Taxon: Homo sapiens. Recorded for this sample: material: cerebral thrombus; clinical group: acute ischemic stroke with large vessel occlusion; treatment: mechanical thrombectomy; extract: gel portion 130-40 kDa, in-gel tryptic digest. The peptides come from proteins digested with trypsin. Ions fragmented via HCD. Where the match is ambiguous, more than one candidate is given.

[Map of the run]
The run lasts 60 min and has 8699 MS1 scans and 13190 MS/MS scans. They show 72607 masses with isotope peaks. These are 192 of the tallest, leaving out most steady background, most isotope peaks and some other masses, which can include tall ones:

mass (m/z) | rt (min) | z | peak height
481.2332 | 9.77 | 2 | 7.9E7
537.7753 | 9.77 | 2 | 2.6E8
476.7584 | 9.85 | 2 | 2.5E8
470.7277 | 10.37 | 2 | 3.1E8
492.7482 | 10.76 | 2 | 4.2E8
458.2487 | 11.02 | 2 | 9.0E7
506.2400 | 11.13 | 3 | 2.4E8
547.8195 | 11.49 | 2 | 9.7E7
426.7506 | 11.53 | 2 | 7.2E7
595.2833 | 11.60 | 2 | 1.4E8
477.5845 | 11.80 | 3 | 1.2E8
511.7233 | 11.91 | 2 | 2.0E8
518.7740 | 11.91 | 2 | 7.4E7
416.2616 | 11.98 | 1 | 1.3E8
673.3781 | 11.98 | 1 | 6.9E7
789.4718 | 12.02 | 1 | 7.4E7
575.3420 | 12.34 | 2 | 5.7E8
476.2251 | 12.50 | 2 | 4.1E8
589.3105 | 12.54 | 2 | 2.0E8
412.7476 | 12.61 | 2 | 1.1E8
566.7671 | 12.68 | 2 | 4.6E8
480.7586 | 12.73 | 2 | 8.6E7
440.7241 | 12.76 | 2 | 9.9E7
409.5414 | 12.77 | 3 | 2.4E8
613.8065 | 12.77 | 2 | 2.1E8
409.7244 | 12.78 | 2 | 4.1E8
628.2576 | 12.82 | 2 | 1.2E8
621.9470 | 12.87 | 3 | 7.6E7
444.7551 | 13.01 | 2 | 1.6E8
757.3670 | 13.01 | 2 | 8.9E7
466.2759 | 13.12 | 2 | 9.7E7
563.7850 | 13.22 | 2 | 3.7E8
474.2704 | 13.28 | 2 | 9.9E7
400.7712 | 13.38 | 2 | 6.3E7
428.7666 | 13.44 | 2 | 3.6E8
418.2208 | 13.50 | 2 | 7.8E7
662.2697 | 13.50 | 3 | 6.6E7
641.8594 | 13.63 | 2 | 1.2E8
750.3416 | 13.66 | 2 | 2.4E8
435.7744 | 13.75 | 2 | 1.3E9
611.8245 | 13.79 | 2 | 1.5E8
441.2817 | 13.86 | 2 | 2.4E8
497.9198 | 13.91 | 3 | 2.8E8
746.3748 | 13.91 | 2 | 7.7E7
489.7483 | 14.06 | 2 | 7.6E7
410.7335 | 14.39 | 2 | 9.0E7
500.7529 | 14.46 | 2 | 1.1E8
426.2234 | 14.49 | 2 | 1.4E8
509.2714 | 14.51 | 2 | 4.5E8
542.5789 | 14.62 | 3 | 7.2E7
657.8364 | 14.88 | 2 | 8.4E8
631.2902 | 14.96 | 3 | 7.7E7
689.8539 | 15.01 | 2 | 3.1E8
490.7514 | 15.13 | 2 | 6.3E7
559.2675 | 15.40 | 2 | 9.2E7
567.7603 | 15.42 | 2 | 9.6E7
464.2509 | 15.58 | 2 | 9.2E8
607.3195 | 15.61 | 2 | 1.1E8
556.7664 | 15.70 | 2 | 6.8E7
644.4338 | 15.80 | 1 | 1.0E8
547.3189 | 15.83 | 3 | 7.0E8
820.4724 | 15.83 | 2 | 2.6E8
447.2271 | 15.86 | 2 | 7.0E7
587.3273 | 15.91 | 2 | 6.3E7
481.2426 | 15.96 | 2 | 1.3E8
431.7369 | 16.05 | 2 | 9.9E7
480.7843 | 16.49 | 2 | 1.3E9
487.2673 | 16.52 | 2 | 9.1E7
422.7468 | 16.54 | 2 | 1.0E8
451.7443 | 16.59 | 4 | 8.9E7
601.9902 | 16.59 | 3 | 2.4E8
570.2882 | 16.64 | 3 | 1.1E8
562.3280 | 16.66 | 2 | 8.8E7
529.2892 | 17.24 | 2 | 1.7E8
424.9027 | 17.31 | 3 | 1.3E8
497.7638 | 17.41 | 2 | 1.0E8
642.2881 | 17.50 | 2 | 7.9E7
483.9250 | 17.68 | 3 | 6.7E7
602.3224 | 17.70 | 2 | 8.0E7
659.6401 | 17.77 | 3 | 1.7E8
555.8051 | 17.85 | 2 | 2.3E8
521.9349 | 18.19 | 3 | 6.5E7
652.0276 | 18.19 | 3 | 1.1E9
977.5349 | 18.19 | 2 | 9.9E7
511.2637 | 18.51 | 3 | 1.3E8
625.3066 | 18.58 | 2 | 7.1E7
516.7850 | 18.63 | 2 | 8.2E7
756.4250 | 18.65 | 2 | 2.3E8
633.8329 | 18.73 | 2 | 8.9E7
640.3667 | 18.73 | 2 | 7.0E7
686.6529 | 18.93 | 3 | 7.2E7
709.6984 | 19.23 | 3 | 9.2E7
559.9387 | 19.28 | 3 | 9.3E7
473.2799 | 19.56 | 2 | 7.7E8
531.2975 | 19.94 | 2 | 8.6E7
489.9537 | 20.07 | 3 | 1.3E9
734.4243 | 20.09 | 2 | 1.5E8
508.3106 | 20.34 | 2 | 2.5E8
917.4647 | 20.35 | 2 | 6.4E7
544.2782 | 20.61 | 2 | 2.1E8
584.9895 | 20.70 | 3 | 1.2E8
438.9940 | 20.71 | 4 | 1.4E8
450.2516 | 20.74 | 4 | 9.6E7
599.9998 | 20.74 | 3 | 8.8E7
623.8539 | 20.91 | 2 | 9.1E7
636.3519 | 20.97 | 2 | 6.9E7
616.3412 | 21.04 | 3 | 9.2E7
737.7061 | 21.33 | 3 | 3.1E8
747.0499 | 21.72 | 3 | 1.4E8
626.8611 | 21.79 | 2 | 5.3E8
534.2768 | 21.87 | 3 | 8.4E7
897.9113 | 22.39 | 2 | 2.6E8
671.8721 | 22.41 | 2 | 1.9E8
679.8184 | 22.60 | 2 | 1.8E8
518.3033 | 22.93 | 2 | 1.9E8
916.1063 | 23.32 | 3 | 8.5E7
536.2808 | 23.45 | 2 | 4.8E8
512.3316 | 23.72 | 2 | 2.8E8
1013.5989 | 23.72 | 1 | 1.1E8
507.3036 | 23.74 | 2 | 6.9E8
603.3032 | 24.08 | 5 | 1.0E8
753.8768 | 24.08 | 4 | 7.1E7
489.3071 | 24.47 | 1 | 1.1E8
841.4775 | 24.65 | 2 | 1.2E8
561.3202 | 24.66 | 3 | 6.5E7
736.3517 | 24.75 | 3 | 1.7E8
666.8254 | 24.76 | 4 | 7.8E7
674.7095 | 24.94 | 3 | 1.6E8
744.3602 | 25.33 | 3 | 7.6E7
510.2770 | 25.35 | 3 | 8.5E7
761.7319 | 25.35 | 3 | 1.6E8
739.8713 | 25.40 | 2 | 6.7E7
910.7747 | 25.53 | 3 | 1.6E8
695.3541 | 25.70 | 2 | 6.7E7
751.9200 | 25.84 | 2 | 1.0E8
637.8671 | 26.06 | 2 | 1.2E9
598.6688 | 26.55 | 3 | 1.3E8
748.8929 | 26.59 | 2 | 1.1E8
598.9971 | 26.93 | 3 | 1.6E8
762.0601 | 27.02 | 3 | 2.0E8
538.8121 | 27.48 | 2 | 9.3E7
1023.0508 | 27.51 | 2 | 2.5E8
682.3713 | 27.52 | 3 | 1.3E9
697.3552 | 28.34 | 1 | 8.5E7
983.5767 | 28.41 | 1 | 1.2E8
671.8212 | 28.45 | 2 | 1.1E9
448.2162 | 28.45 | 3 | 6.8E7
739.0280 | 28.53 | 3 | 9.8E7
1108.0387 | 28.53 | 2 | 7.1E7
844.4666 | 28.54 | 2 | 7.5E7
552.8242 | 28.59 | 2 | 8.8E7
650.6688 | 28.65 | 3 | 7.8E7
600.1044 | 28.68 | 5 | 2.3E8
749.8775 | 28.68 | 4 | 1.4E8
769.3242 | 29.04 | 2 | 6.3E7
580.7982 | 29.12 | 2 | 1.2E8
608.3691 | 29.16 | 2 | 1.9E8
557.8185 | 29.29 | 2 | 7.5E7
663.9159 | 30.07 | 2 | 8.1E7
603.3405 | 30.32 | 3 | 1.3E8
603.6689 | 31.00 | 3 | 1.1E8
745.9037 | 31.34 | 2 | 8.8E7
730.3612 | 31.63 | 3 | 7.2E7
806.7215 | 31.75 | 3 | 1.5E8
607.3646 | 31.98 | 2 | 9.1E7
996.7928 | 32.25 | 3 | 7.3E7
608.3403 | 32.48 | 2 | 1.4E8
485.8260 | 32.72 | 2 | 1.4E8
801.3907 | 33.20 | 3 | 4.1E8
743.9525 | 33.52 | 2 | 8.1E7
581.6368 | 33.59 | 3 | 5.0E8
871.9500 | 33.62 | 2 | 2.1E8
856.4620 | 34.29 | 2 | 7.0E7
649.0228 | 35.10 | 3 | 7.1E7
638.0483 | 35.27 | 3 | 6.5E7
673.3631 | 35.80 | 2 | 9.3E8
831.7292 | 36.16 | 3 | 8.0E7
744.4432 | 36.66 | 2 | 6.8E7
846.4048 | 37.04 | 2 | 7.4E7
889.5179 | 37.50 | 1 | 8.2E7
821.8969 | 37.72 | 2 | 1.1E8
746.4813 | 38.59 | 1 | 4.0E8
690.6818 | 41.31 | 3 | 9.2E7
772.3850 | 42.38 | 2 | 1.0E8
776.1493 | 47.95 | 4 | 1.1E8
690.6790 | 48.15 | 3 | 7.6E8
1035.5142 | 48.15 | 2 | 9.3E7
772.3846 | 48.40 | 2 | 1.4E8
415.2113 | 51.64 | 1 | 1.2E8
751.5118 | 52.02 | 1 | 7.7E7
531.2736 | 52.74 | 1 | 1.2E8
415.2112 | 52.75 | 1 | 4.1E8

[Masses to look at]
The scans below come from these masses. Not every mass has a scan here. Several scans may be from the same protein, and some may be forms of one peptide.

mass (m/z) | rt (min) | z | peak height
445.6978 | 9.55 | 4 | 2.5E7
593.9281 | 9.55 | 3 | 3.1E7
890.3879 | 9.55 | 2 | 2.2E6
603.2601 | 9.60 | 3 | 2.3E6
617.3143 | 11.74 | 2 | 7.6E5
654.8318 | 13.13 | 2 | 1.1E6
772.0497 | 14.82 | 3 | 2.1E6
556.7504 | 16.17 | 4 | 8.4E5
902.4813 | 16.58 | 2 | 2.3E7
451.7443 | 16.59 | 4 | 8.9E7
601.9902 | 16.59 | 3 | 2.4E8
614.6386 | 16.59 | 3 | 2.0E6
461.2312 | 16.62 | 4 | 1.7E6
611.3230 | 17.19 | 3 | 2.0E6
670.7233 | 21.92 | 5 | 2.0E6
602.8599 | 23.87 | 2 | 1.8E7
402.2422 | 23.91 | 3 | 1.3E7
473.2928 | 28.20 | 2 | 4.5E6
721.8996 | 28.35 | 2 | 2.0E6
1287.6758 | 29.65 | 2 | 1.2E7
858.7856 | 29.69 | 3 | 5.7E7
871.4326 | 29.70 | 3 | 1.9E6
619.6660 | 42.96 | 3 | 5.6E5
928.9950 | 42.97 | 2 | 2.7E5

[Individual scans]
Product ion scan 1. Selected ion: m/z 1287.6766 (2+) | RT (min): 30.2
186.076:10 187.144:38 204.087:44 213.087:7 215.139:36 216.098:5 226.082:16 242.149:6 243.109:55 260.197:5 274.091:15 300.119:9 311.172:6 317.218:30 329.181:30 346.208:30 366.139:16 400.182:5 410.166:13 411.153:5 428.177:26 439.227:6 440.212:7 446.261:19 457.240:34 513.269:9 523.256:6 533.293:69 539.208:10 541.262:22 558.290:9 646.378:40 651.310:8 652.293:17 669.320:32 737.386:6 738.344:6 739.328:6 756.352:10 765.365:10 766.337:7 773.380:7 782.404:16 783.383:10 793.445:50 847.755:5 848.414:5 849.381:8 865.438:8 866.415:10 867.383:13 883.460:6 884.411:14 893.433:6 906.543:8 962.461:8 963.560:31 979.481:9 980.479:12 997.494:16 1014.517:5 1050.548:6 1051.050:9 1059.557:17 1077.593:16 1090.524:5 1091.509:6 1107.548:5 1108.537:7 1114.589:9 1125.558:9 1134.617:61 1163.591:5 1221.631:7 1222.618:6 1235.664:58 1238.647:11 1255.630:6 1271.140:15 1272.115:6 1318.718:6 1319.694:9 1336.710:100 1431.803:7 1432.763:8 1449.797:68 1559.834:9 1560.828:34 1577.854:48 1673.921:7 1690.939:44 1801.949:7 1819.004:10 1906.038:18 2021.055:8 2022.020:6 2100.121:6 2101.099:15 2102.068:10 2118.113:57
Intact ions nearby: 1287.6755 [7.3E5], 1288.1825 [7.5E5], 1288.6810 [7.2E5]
Candidate: TLNQPDSQLQLTTGNGLFLSEGLK, firm, 99%
Peak labels:
mz,ion
187.144,a2
213.087,int. PD
215.139,b2
216.098,int. SQ
242.149,int. QL
243.109,int. NQ
260.197,y2
300.119,int. PDS
311.172,b3-H2O
317.218,y3
329.181,b3
428.177,int. QPDS
439.227,b4-H2O
440.212,b4-NH3
446.261,y4
457.240,b4
533.293,y5
541.262,int. PDSQL
646.378,y6
651.310,b6-H2O
652.293,b6-NH3
669.320,b6
738.344,b7-H2O
739.328,b7-NH3
756.352,b7
793.445,y7
867.383,b8-NH3
884.411,b8
979.481,b9-H2O
997.494,b9
1050.548,y20-H2O++
1051.050,y20-NH3++
1059.557,y20++
1077.593,y10
1107.548,b10-H2O
1108.537,b10-NH3
1114.589,y21-H2O++
1125.558,b10
1134.617,y11
1235.664,y12
1238.647,b11
1319.694,y13-NH3
1336.710,y13
1432.763,y14-NH3
1449.797,y14
1559.834,y15-H2O
1560.828,y15-NH3
1577.854,y15
1673.921,y16-NH3
1690.939,y16
1819.004,y17
1906.038,y18
2021.055,y19
2101.099,y20-NH3
2118.113,y20

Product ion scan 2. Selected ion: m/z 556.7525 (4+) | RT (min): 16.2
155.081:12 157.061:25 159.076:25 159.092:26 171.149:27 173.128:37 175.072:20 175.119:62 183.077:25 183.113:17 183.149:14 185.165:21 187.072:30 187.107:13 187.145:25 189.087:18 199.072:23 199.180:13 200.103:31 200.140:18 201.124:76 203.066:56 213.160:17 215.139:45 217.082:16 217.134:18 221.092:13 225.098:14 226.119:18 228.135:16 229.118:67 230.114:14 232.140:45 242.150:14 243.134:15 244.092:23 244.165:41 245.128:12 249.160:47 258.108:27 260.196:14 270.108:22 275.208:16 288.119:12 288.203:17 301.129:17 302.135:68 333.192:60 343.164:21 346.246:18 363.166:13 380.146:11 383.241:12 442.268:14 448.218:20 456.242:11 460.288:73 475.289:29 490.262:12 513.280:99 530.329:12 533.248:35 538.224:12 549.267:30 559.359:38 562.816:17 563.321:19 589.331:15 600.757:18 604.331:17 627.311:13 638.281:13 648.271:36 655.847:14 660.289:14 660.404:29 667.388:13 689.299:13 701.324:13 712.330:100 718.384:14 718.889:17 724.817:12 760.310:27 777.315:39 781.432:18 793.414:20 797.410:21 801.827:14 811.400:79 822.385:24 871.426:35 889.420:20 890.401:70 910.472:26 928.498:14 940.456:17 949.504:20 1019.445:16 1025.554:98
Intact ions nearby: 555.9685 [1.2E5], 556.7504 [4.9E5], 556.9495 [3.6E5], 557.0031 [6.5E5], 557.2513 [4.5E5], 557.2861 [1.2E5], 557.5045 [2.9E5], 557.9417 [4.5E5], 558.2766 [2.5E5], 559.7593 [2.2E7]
Candidate: LYHSEAFTVNFGDTEEAKK + a calcium ion in place of two protons (+37.947 Da) (site open), tentative, 40%
Peak labels:
mz,ion
249.160,a2
275.208,y2
346.246,y3
475.289,y4
604.331,y5
638.281,y11++
701.324,b6
760.310,b13++
801.827,b14-H2O++

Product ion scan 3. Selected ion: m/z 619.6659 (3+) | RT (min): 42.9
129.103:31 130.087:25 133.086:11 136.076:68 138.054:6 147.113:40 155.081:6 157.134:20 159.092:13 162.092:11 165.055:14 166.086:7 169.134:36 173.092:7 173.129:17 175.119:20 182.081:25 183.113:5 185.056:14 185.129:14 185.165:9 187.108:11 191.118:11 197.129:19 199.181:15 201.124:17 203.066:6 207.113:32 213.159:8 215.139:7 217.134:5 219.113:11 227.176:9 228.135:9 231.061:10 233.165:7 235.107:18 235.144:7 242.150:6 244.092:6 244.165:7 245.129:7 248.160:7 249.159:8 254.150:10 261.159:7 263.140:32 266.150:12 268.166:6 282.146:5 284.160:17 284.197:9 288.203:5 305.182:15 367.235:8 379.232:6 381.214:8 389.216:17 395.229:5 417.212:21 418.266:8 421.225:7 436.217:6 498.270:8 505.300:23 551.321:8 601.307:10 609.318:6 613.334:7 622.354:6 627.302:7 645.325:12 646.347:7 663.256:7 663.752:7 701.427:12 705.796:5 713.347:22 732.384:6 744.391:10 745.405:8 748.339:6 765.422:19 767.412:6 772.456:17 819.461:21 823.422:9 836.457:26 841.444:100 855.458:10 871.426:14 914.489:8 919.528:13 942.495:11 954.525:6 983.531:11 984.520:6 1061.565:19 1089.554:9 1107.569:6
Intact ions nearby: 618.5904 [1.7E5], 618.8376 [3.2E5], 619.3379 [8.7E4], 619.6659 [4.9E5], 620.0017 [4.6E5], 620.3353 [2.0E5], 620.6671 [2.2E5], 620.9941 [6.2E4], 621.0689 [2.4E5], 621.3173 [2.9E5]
Candidate: FSPVSIATAFAM(+15.99)LSLGTK, firm, 99%
Peak labels:
mz,ion
129.103,y1-H2O
130.087,y1-NH3
147.113,y1
201.124,y4-NH3++
207.113,a2
235.107,b2
248.160,y2
305.182,y3
418.266,y4
505.300,y5
613.334,b6-H2O
765.422,y7
772.456,y8-CH4SO
836.457,y8
855.458,y17++
919.528,y9-CH4SO
983.531,y9

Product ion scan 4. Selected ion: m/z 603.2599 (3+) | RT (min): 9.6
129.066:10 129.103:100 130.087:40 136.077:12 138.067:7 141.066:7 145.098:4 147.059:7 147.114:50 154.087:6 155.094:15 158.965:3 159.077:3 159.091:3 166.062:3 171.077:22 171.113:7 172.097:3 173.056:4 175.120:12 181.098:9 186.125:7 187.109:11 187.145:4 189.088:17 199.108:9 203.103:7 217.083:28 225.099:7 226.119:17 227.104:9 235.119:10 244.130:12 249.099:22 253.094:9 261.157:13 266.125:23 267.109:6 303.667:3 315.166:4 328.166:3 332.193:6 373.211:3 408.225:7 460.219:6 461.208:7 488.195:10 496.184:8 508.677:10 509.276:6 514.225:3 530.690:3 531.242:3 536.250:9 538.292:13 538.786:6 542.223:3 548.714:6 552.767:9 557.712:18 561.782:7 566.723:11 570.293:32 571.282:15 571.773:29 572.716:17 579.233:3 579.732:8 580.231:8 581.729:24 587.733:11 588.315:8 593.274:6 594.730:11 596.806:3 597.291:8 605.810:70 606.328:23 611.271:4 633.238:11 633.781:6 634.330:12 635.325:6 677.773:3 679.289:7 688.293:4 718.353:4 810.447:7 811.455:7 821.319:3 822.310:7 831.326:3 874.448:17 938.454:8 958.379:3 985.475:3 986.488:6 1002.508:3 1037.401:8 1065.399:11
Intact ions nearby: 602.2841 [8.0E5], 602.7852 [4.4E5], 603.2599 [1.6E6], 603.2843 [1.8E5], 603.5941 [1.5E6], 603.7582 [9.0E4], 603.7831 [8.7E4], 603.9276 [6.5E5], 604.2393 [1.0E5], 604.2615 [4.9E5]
Candidate: unidentified

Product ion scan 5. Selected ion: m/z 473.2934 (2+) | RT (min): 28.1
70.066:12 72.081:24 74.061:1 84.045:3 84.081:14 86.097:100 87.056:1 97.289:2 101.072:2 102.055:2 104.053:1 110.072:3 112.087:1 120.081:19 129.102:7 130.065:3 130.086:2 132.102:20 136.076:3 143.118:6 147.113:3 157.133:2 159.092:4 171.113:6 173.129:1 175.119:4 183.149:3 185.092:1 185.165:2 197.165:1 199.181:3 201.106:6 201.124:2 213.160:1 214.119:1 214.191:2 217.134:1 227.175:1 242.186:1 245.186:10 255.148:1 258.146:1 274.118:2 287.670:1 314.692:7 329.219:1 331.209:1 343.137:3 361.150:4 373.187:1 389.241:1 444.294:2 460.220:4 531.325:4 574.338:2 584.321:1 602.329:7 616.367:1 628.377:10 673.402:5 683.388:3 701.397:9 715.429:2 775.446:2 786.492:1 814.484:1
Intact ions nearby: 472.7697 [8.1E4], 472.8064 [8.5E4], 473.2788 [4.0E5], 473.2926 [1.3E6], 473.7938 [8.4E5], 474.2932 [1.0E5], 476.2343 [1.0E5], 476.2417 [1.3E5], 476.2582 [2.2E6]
Candidate: KLSSWVLL, firm, 98%
Peak labels:
mz,ion
72.081,Imm-V
84.081,Imm-K-NH3
86.097,Imm-L/I
132.102,y1
159.092,Imm-W
173.129,int. LS-CO
185.165,int. VL-CO
201.124,int. LS
213.160,int. VL
214.191,a2
227.175,y2-H2O
242.186,b2
245.186,y2
274.118,int. SW
329.219,b3
343.137,int. SSW-H2O
361.150,int. SSW
373.187,int. SWV
460.220,int. SSWV
574.338,a5
584.321,b5-H2O
602.329,b5
673.402,a6
683.388,b6-H2O
701.397,b6
786.492,a7
814.484,b7

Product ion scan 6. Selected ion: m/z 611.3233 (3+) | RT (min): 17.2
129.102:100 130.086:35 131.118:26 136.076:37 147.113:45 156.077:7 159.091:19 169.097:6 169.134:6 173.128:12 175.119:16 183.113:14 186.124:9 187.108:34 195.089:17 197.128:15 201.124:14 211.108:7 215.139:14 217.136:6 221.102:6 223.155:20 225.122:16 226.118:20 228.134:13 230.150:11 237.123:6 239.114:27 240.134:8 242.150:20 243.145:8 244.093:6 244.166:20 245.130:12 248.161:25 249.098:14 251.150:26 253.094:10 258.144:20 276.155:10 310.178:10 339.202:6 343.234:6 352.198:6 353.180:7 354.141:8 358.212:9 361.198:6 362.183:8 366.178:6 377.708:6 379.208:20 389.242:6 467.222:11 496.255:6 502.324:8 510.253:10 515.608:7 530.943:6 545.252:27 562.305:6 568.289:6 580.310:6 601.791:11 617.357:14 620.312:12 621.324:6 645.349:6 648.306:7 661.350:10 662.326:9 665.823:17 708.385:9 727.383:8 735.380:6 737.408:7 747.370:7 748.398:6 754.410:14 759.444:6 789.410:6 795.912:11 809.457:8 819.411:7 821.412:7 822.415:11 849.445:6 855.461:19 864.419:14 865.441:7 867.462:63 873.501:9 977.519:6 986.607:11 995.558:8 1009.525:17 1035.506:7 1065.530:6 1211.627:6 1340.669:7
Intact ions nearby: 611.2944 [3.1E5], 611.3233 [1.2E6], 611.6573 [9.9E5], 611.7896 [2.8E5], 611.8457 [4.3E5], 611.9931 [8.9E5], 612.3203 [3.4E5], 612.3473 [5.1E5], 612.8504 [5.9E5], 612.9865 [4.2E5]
Candidate: LQHLENELTHDIIT(+27.99)K, fair, 80%
Peak labels:
mz,ion
129.102,y1-H2O
130.086,y1-NH3
147.113,y1
225.122,b2-NH3
242.150,b2
258.144,y2-H2O
276.155,y2
352.198,int. LTH
354.141,int. THD
361.198,b3-H2O
362.183,b3-NH3
366.178,int. HDI
377.708,y6++
379.208,b3
389.242,y3
467.222,int. LTHD
502.324,y4
530.943,y13+++
617.357,y5
662.326,y11-NH3++
665.823,b11++
727.383,y12++
735.380,b6
754.410,y6
795.912,y13++
855.461,y7
864.419,b7
977.519,b8
1211.627,y10
1340.669,y11

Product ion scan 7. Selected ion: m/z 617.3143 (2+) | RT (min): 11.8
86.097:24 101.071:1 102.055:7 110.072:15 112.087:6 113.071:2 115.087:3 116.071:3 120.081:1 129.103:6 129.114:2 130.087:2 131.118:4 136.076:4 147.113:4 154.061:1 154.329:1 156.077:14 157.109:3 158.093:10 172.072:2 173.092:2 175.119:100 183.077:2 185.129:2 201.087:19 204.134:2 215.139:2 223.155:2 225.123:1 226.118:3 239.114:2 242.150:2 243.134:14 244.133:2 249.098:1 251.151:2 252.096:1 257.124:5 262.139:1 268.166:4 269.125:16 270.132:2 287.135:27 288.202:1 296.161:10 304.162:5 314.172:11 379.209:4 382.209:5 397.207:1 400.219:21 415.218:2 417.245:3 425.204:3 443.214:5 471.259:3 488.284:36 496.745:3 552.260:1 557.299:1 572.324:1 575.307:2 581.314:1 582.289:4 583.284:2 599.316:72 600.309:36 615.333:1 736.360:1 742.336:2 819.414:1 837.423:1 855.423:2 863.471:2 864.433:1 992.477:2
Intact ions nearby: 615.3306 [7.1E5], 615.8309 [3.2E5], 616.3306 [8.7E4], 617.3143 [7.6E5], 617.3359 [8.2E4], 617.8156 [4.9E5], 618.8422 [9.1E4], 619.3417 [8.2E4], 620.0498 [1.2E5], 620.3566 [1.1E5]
Candidate: LQHLENELTH, fair, 80%
Peak labels:
mz,ion
86.097,Imm-L/I
101.071,Imm-Q
102.055,Imm-E
110.072,Imm-H
156.077,y1
225.123,b2-NH3
239.114,y2-H2O
242.150,b2
257.124,y2
379.209,b3
496.745,y8++
552.260,y9-NH3++
742.336,y6
855.423,y7
992.477,y8

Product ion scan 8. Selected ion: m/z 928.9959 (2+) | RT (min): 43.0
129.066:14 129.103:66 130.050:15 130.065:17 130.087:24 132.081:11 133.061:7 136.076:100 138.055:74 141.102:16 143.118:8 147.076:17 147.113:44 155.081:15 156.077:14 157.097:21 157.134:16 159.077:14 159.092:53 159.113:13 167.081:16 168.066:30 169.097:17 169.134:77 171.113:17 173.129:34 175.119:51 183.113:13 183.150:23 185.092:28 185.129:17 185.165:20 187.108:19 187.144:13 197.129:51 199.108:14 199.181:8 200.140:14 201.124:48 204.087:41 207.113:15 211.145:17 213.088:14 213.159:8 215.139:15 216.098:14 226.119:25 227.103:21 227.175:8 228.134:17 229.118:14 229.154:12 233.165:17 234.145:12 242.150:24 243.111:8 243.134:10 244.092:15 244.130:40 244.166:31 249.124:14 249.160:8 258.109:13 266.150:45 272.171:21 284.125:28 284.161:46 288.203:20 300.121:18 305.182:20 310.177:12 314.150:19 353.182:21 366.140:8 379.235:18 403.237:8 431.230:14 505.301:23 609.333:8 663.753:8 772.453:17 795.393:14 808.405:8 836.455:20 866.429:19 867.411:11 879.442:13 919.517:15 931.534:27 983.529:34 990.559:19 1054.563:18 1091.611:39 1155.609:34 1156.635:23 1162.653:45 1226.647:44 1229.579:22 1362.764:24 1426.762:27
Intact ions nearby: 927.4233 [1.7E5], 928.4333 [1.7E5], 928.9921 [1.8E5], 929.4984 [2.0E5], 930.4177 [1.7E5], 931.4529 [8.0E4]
Same neutral mass as scan 3, in a different charge state and at about the same time. Shared peaks include that scan's y1, y3, y5, y8 and y9.
Candidate: FSPVSIATAFAM(+15.99)LSLGTK, good, 90%
Peak labels:
mz,ion
129.103,y1-H2O
130.087,y1-NH3
147.113,y1
207.113,a2
305.182,y3
314.150,b3-H2O
403.237,a4
431.230,b4
505.301,y5
772.453,y8-CH4SO
836.455,y8
983.529,y9
990.559,y10-CH4SO
1054.563,y10
1091.611,y11-CH4SO
1155.609,y11
1162.653,y12-CH4SO
1226.647,y12
1362.764,y14-CH4SO
1426.762,y14

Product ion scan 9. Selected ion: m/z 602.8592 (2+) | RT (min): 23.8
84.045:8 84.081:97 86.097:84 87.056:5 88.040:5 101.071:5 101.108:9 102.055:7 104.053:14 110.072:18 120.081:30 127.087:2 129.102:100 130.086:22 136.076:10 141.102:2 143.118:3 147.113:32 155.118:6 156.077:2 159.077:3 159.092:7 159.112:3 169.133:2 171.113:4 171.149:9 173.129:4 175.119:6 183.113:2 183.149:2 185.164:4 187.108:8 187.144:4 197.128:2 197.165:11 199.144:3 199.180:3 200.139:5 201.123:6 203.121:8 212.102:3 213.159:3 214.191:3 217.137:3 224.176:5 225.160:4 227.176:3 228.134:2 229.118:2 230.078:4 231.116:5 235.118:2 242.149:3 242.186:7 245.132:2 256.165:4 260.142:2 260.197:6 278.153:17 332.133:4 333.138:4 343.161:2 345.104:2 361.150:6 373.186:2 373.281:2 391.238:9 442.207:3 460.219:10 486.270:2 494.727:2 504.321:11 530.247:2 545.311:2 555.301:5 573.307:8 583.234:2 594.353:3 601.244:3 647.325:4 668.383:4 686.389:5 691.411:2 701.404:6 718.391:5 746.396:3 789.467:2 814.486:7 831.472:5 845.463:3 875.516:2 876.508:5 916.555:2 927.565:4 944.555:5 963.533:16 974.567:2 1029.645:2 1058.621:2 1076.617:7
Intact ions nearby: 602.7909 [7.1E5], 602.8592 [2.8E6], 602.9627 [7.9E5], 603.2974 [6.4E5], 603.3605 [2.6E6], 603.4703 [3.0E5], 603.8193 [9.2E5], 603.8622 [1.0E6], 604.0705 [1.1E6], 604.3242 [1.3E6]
Relative to scan 5, the neutral mass is about 259.13 Da heavier. The peaks in common include that scan's b2, b6 and b7. Shifted by that mass: that scan's y1 to 391.238 (y3 here), y2 to 504.321 (y4 here).
Candidate: KLSSWVLLMK, firm, 99%
Peak labels:
mz,ion
84.081,Imm-K-NH3
86.097,Imm-L/I
101.108,a1
104.053,Imm-M
129.102,y1-H2O
130.086,y1-NH3
147.113,y1
159.092,Imm-W
214.191,a2
224.176,b2-H2O
225.160,b2-NH3
242.186,b2
260.142,y2-H2O
278.153,y2
361.150,int. SSW
373.186,int. SWV
391.238,y3
460.219,int. SSWV
486.270,int. SWVL
504.321,y4
701.404,b6
789.467,y6
814.486,b7
876.508,y7
927.565,b8
963.533,y8
1076.617,y9

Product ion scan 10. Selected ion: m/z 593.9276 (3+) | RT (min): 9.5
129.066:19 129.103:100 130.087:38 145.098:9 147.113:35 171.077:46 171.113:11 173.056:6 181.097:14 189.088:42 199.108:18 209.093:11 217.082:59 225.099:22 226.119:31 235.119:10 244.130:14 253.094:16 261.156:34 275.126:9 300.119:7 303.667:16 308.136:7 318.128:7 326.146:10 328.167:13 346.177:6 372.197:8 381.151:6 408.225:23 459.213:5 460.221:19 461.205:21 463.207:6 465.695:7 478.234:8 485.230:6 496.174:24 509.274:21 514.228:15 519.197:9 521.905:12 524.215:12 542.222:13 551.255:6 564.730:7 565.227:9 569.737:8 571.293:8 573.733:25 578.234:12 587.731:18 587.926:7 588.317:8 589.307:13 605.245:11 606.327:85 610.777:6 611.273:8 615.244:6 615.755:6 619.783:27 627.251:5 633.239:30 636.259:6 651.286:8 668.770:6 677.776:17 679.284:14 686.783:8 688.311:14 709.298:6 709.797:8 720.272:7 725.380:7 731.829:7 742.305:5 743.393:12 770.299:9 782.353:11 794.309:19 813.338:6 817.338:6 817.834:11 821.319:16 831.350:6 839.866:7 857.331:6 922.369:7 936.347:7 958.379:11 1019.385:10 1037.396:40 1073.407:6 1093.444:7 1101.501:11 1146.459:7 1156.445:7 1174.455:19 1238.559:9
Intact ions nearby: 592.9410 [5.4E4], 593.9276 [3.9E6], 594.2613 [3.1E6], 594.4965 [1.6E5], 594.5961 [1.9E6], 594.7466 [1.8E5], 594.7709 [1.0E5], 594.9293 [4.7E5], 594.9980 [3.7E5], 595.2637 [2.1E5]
Candidate: TDTSHHDQDHPTFNK, firm, 99%
Peak labels:
mz,ion
129.103,y1-H2O
130.087,y1-NH3
147.113,y1
171.113,int. PT-CO
181.097,int. PT-H2O
189.088,a2
199.108,int. PT
217.082,b2
225.099,int. SH
235.119,int. HP
244.130,y2-NH3
253.094,int. HD
261.156,y2
275.126,int. HH
300.119,b3-H2O
303.667,y5++
308.136,int. TSH-H2O
318.128,b3
326.146,int. TSH
328.167,int. PTF-H2O
346.177,int. PTF
372.197,y6++
381.151,int. HDQ
408.225,y3
460.221,int. PTFN
463.207,int. TSHH
485.230,y8-NH3++
509.274,y4
514.228,a5
519.197,b9++
521.905,y13+++
524.215,b5-H2O
542.222,b5
551.255,y9++
587.731,b10++
587.926,parent-H2O+++
588.317,y5-H2O
606.327,y5
610.777,y10-H2O++
611.273,y10-NH3++
619.783,y10++
627.251,b11-H2O++
636.259,b11++
651.286,a6
677.776,b12-H2O++
679.284,b6
686.783,b12++
688.311,y11++
725.380,y6-H2O
731.829,y12++
743.393,y6
782.353,y13++
794.309,b7
817.338,b14++
817.834,b14++ M+1
831.350,y14-NH3++
839.866,y14++
922.369,b8
1019.385,b9-H2O
1037.396,b9
1101.501,y9
1146.459,a10
1156.445,b10-H2O
1174.455,b10
1238.559,y10

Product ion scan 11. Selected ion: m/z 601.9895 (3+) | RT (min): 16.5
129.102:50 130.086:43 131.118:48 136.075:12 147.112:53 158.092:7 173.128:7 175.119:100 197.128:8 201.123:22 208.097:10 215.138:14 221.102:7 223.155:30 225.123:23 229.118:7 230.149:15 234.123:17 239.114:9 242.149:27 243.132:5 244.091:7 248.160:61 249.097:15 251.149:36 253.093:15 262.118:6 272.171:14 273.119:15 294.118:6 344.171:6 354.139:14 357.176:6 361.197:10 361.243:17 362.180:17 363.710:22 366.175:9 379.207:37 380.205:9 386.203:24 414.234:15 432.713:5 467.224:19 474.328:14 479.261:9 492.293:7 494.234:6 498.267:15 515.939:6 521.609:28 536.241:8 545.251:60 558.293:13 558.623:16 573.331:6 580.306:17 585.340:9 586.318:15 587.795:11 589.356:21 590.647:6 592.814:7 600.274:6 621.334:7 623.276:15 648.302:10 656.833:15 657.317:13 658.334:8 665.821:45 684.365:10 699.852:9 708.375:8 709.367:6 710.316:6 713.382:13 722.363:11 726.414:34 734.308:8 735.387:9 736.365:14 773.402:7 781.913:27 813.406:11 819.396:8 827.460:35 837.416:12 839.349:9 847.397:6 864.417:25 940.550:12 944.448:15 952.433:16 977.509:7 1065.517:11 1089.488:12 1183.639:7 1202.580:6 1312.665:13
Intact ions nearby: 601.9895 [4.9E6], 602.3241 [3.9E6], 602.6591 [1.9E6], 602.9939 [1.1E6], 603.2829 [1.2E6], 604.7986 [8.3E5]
Candidate: LQHLENELTHDIITK, firm, 99%
Peak labels:
mz,ion
129.102,y1-H2O
130.086,y1-NH3
147.112,y1
197.128,int. LT-H2O
201.123,int. DI-CO
215.138,int. LT
221.102,int. TH-H2O
223.155,int. HL-CO
225.123,b2-NH3
229.118,int. DI
230.149,y2-H2O
239.114,int. TH
242.149,b2
243.132,int. LE
244.091,int. EN
248.160,y2
251.149,int. HL
253.093,int. HD
354.139,int. THD
357.176,int. LEN
361.197,b3-H2O
361.243,y3
362.180,b3-NH3
363.710,y6++
366.175,int. HDI
379.207,b3
414.234,y7++
432.713,b7++
467.224,int. LTHD
474.328,y4
479.261,int. HDII
492.293,b4
494.234,int. HLEN
521.609,y13+++
589.356,y5
621.334,b5
656.833,y11++
665.821,b11++
713.382,y12++
722.363,b12++
726.414,y6
773.402,y13-NH3++
781.913,y13++
827.460,y7
847.397,b7-NH3
864.417,b7
940.550,y8
977.509,b8
1183.639,y10
1312.665,y11

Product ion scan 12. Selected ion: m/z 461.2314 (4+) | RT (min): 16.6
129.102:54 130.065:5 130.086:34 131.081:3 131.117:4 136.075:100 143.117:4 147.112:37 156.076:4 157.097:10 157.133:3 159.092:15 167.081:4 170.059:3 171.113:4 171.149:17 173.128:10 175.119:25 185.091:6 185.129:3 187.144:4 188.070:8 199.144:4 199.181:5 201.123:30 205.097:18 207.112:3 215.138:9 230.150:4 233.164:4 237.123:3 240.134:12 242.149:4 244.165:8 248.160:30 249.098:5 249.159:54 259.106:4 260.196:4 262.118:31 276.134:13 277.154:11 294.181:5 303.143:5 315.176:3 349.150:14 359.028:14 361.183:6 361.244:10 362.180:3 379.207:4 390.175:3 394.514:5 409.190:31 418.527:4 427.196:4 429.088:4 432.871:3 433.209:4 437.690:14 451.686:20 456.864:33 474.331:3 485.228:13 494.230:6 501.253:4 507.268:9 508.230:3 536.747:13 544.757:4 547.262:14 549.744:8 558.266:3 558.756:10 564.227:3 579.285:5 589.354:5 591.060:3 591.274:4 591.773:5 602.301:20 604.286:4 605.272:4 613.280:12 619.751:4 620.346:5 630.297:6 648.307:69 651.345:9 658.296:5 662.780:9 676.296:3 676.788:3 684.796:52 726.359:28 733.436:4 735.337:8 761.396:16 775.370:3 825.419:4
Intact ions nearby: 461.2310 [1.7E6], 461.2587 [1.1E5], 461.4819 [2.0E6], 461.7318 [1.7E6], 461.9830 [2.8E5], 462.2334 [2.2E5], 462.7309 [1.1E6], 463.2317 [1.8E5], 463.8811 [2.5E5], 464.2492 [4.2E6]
Against scan 11, this peptide measures about 37.95 Da heavier. Recurring here: scan 11's b2, b3, y1, y2, y3, y4 and y5. Shifted by that mass, divided by the ion's charge: that scan's b7++ to 451.686, b11++ to 684.796.
Candidate: LQHLENELTHDIITK with a calcium ion in place of two protons (+37.947 Da) (unlocalised), good, 90%
Peak labels:
mz,ion
129.102,y1-H2O
130.086,y1-NH3
147.112,y1
230.150,y2-H2O
242.149,b2
248.160,y2
361.244,y3
362.180,b3-NH3
379.207,b3
418.527,b10+++
451.686,b7++
456.864,b11+++
474.331,y4
508.230,b8++
549.744,b9-H2O++
558.756,b9++
589.354,y5
684.796,b11++

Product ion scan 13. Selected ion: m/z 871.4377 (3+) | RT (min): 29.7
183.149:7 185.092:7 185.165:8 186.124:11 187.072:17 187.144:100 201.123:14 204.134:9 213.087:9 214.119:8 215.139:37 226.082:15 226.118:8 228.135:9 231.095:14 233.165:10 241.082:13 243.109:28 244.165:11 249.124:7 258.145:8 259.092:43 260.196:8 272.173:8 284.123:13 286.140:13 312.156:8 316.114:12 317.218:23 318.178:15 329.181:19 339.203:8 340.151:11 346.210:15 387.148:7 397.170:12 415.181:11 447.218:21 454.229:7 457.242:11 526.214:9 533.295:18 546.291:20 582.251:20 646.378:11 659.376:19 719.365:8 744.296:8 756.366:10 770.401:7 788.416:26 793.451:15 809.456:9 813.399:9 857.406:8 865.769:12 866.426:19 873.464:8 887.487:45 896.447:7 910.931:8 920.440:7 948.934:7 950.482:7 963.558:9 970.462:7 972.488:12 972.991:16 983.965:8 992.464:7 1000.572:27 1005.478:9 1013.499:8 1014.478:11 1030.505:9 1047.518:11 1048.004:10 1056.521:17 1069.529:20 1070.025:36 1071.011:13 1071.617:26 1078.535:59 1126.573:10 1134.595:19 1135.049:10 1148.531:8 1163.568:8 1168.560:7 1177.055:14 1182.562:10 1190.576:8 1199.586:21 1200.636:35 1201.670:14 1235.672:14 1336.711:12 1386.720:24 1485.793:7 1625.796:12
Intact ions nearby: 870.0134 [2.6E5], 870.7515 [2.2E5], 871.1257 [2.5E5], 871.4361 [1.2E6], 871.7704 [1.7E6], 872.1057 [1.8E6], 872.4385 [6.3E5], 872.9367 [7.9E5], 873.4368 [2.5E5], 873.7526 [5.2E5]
Candidate: unknown

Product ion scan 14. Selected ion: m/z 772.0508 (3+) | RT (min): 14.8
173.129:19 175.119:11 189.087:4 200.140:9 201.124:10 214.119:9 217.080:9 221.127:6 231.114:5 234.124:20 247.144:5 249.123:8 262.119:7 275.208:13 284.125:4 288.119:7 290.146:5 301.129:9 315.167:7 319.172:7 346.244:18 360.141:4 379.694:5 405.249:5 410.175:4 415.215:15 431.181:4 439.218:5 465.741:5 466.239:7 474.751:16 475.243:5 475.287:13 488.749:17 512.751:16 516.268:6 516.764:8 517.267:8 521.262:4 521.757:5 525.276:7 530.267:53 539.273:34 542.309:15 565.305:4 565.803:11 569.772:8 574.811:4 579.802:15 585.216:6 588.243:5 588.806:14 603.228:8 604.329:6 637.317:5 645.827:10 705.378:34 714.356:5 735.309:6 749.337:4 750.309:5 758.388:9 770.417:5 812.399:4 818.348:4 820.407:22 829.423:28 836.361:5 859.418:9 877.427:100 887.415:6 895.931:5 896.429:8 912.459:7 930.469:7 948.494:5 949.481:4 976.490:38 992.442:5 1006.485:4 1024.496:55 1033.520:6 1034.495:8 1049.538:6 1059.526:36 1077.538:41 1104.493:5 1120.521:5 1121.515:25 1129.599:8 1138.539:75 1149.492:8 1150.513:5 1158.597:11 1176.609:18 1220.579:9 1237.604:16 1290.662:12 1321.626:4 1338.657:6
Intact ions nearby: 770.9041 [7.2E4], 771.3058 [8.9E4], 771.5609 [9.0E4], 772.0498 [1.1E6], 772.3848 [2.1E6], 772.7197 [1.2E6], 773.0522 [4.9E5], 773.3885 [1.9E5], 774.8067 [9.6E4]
Candidate: KLYHSEAFTVNFGDTEEAKK, firm, 99%
Peak labels:
mz,ion
173.129,int. TV-CO
189.087,int. SE-CO
200.140,int. AK
201.124,int. TV
214.119,int. VN
217.080,int. SE
221.127,int. FT-CO
231.114,int. FT-H2O
234.124,int. NF-CO
249.123,int. FT
262.119,int. NF
275.208,y2
288.119,int. SEA
301.129,int. YH
315.167,int. TVN
346.244,y3
360.141,int. TEE
379.694,b6++
405.249,b3
415.215,b7++
431.181,int. TEEA
439.218,y8++
475.287,y4
488.749,b8++
512.751,y9++
530.267,b9-H2O++
539.273,b9++
542.309,b4
569.772,y10++
579.802,b10-H2O++
588.806,b10++
604.329,y5
637.317,b11-NH3++
645.827,b11++
705.378,y6
758.388,b6
812.399,b7-NH3
820.407,y7
829.423,b7
859.418,y8-H2O
877.427,y8
948.494,a8
976.490,b8
1006.485,y9-H2O
1024.496,y9
1049.538,a9
1059.526,b9-H2O
1077.538,b9
1120.521,y10-H2O
1121.515,y10-NH3
1138.539,y10
1158.597,b10-H2O
1176.609,b10
1220.579,y11-NH3
1237.604,y11
1321.626,y12-NH3
1338.657,y12

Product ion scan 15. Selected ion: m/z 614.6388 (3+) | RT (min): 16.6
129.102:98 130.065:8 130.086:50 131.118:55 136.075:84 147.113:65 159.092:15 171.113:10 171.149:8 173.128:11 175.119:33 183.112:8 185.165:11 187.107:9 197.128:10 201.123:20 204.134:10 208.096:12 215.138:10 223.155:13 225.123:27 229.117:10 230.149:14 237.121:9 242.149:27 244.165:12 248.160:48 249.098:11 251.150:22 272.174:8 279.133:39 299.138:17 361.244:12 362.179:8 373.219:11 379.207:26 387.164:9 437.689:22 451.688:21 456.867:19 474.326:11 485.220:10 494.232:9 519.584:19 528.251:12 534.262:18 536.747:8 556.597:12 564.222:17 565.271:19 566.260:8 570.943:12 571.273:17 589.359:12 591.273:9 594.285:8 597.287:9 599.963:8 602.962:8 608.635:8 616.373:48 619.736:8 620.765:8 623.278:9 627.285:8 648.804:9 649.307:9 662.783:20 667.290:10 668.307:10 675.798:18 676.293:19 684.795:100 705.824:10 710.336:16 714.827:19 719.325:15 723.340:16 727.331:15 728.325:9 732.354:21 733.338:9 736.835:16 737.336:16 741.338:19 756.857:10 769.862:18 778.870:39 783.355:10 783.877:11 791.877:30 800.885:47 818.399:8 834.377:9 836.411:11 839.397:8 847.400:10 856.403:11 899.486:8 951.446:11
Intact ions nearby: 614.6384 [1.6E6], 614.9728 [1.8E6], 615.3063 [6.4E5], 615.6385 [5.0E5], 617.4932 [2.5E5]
Same neutral mass as scan 12, at another charge and at about the same time. Recurring here: that scan's b3, b7++, b11++, y1, y2, y3, y4 and y5.
Candidate: LQHLENELTHDIITK plus a calcium ion in place of two protons (+37.947 Da), site not determined, good, 90%
Peak labels:
mz,ion
129.102,y1-H2O
130.086,y1-NH3
147.113,y1
225.123,b2-NH3
230.149,y2-H2O
242.149,b2
248.160,y2
361.244,y3
362.179,b3-NH3
379.207,b3
387.164,b6++
451.688,b7++
474.326,y4
534.262,y13+++
589.359,y5
608.635,parent-H2O+++
627.285,b10++
684.795,b11++
732.354,y12++
741.338,b12++
791.877,y13-H2O++
800.885,y13++
839.397,b14-H2O++
856.403,y14-NH3++

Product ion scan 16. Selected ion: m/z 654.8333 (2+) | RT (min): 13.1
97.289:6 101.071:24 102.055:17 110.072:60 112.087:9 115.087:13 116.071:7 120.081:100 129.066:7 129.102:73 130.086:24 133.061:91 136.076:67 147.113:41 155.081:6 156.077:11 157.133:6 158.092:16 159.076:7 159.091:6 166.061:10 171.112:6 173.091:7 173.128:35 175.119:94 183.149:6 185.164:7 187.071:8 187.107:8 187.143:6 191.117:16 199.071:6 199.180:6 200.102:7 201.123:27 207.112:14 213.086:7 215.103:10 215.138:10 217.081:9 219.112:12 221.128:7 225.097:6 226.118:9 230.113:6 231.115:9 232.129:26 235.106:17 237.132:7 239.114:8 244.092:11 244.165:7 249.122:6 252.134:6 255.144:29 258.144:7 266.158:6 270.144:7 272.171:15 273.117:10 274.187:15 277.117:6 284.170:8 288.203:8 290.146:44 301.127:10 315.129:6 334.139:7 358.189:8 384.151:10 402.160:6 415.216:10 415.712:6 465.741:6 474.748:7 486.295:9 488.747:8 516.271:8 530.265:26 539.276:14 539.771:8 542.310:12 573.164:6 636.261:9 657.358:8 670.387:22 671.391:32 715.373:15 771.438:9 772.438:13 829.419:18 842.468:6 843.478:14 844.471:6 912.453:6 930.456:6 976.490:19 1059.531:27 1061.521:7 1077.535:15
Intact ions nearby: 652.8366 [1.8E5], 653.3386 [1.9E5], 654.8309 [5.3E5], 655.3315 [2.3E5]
Relative to scan 14, the neutral mass is about 1005.48 Da lighter. Shared peaks include that scan's b4, b7, b7++, b8, b8++, b9 and b9++. Moved by the same mass: that scan's y10 to 133.061 (y1 here), y11 to 232.129 (y2 here).
Candidate: KLYHSEAFTVN, firm, 98%
Peak labels:
mz,ion
102.055,Imm-E
110.072,Imm-H
120.081,Imm-F
133.061,y1
136.076,Imm-Y
215.103,y2-NH3
232.129,y2
415.216,b7++
488.747,b8++
530.265,b9-H2O++
539.276,b9++
542.310,b4
829.419,b7
976.490,b8
1059.531,b9-H2O
1077.535,b9

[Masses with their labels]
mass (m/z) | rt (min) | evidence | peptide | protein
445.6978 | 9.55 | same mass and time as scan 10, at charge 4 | TDTSHHDQDHPTFNK | SERPINA1
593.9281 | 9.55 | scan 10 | TDTSHHDQDHPTFNK | SERPINA1
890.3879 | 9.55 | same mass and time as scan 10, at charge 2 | TDTSHHDQDHPTFNK | SERPINA1
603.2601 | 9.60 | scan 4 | unassigned | -
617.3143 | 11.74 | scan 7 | LQHLENELTH (uncertain) | SERPINA1, if the peptide is right
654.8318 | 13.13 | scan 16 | KLYHSEAFTVN | SERPINA1
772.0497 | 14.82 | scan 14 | KLYHSEAFTVNFGDTEEAKK | SERPINA1
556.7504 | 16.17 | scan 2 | LYHSEAFTVNFGDTEEAKK and a calcium ion in place of two protons (+37.947 Da), position not fixed by the fragments (only a guess) | SERPINA1, if the peptide is right
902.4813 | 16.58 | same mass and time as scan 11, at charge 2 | LQHLENELTHDIITK | SERPINA1
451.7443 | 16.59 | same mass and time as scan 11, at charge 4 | LQHLENELTHDIITK | SERPINA1
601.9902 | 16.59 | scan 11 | LQHLENELTHDIITK | SERPINA1
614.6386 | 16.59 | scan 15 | LQHLENELTHDIITK plus a calcium ion in place of two protons (+37.947 Da), site not determined | SERPINA1
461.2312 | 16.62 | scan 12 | LQHLENELTHDIITK, carrying a calcium ion in place of two protons (+37.947 Da) at an undetermined site | SERPINA1
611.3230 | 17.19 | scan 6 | LQHLENELTHDIIT(+27.99)K (uncertain) | SERPINA1, if the peptide is right
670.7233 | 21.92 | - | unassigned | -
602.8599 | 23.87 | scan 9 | KLSSWVLLMK | SERPINA1
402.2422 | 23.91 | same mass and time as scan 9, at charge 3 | KLSSWVLLMK | SERPINA1
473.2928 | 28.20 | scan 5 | KLSSWVLL | SERPINA1
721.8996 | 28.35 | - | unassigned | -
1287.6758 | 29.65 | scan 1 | TLNQPDSQLQLTTGNGLFLSEGLK | SERPINA1
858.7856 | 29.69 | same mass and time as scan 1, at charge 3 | TLNQPDSQLQLTTGNGLFLSEGLK | SERPINA1
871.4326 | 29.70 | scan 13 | unassigned | -
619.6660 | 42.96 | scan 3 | FSPVSIATAFAM(+15.99)LSLGTK | SERPINA1
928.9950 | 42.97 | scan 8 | FSPVSIATAFAM(+15.99)LSLGTK | SERPINA1

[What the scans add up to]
- Scans 1, 3, 5, 8, 9, 10, 11, 12, 14, 15 and 16: 8 peptides of Alpha-1-antitrypsin (SERPINA1, P01009). These scans cover residues 35-49, 76-93, 126-149, 160-179, 258-267 and 284-298 of its 418 residues. Scans 2, 6 and 7 may belong here too.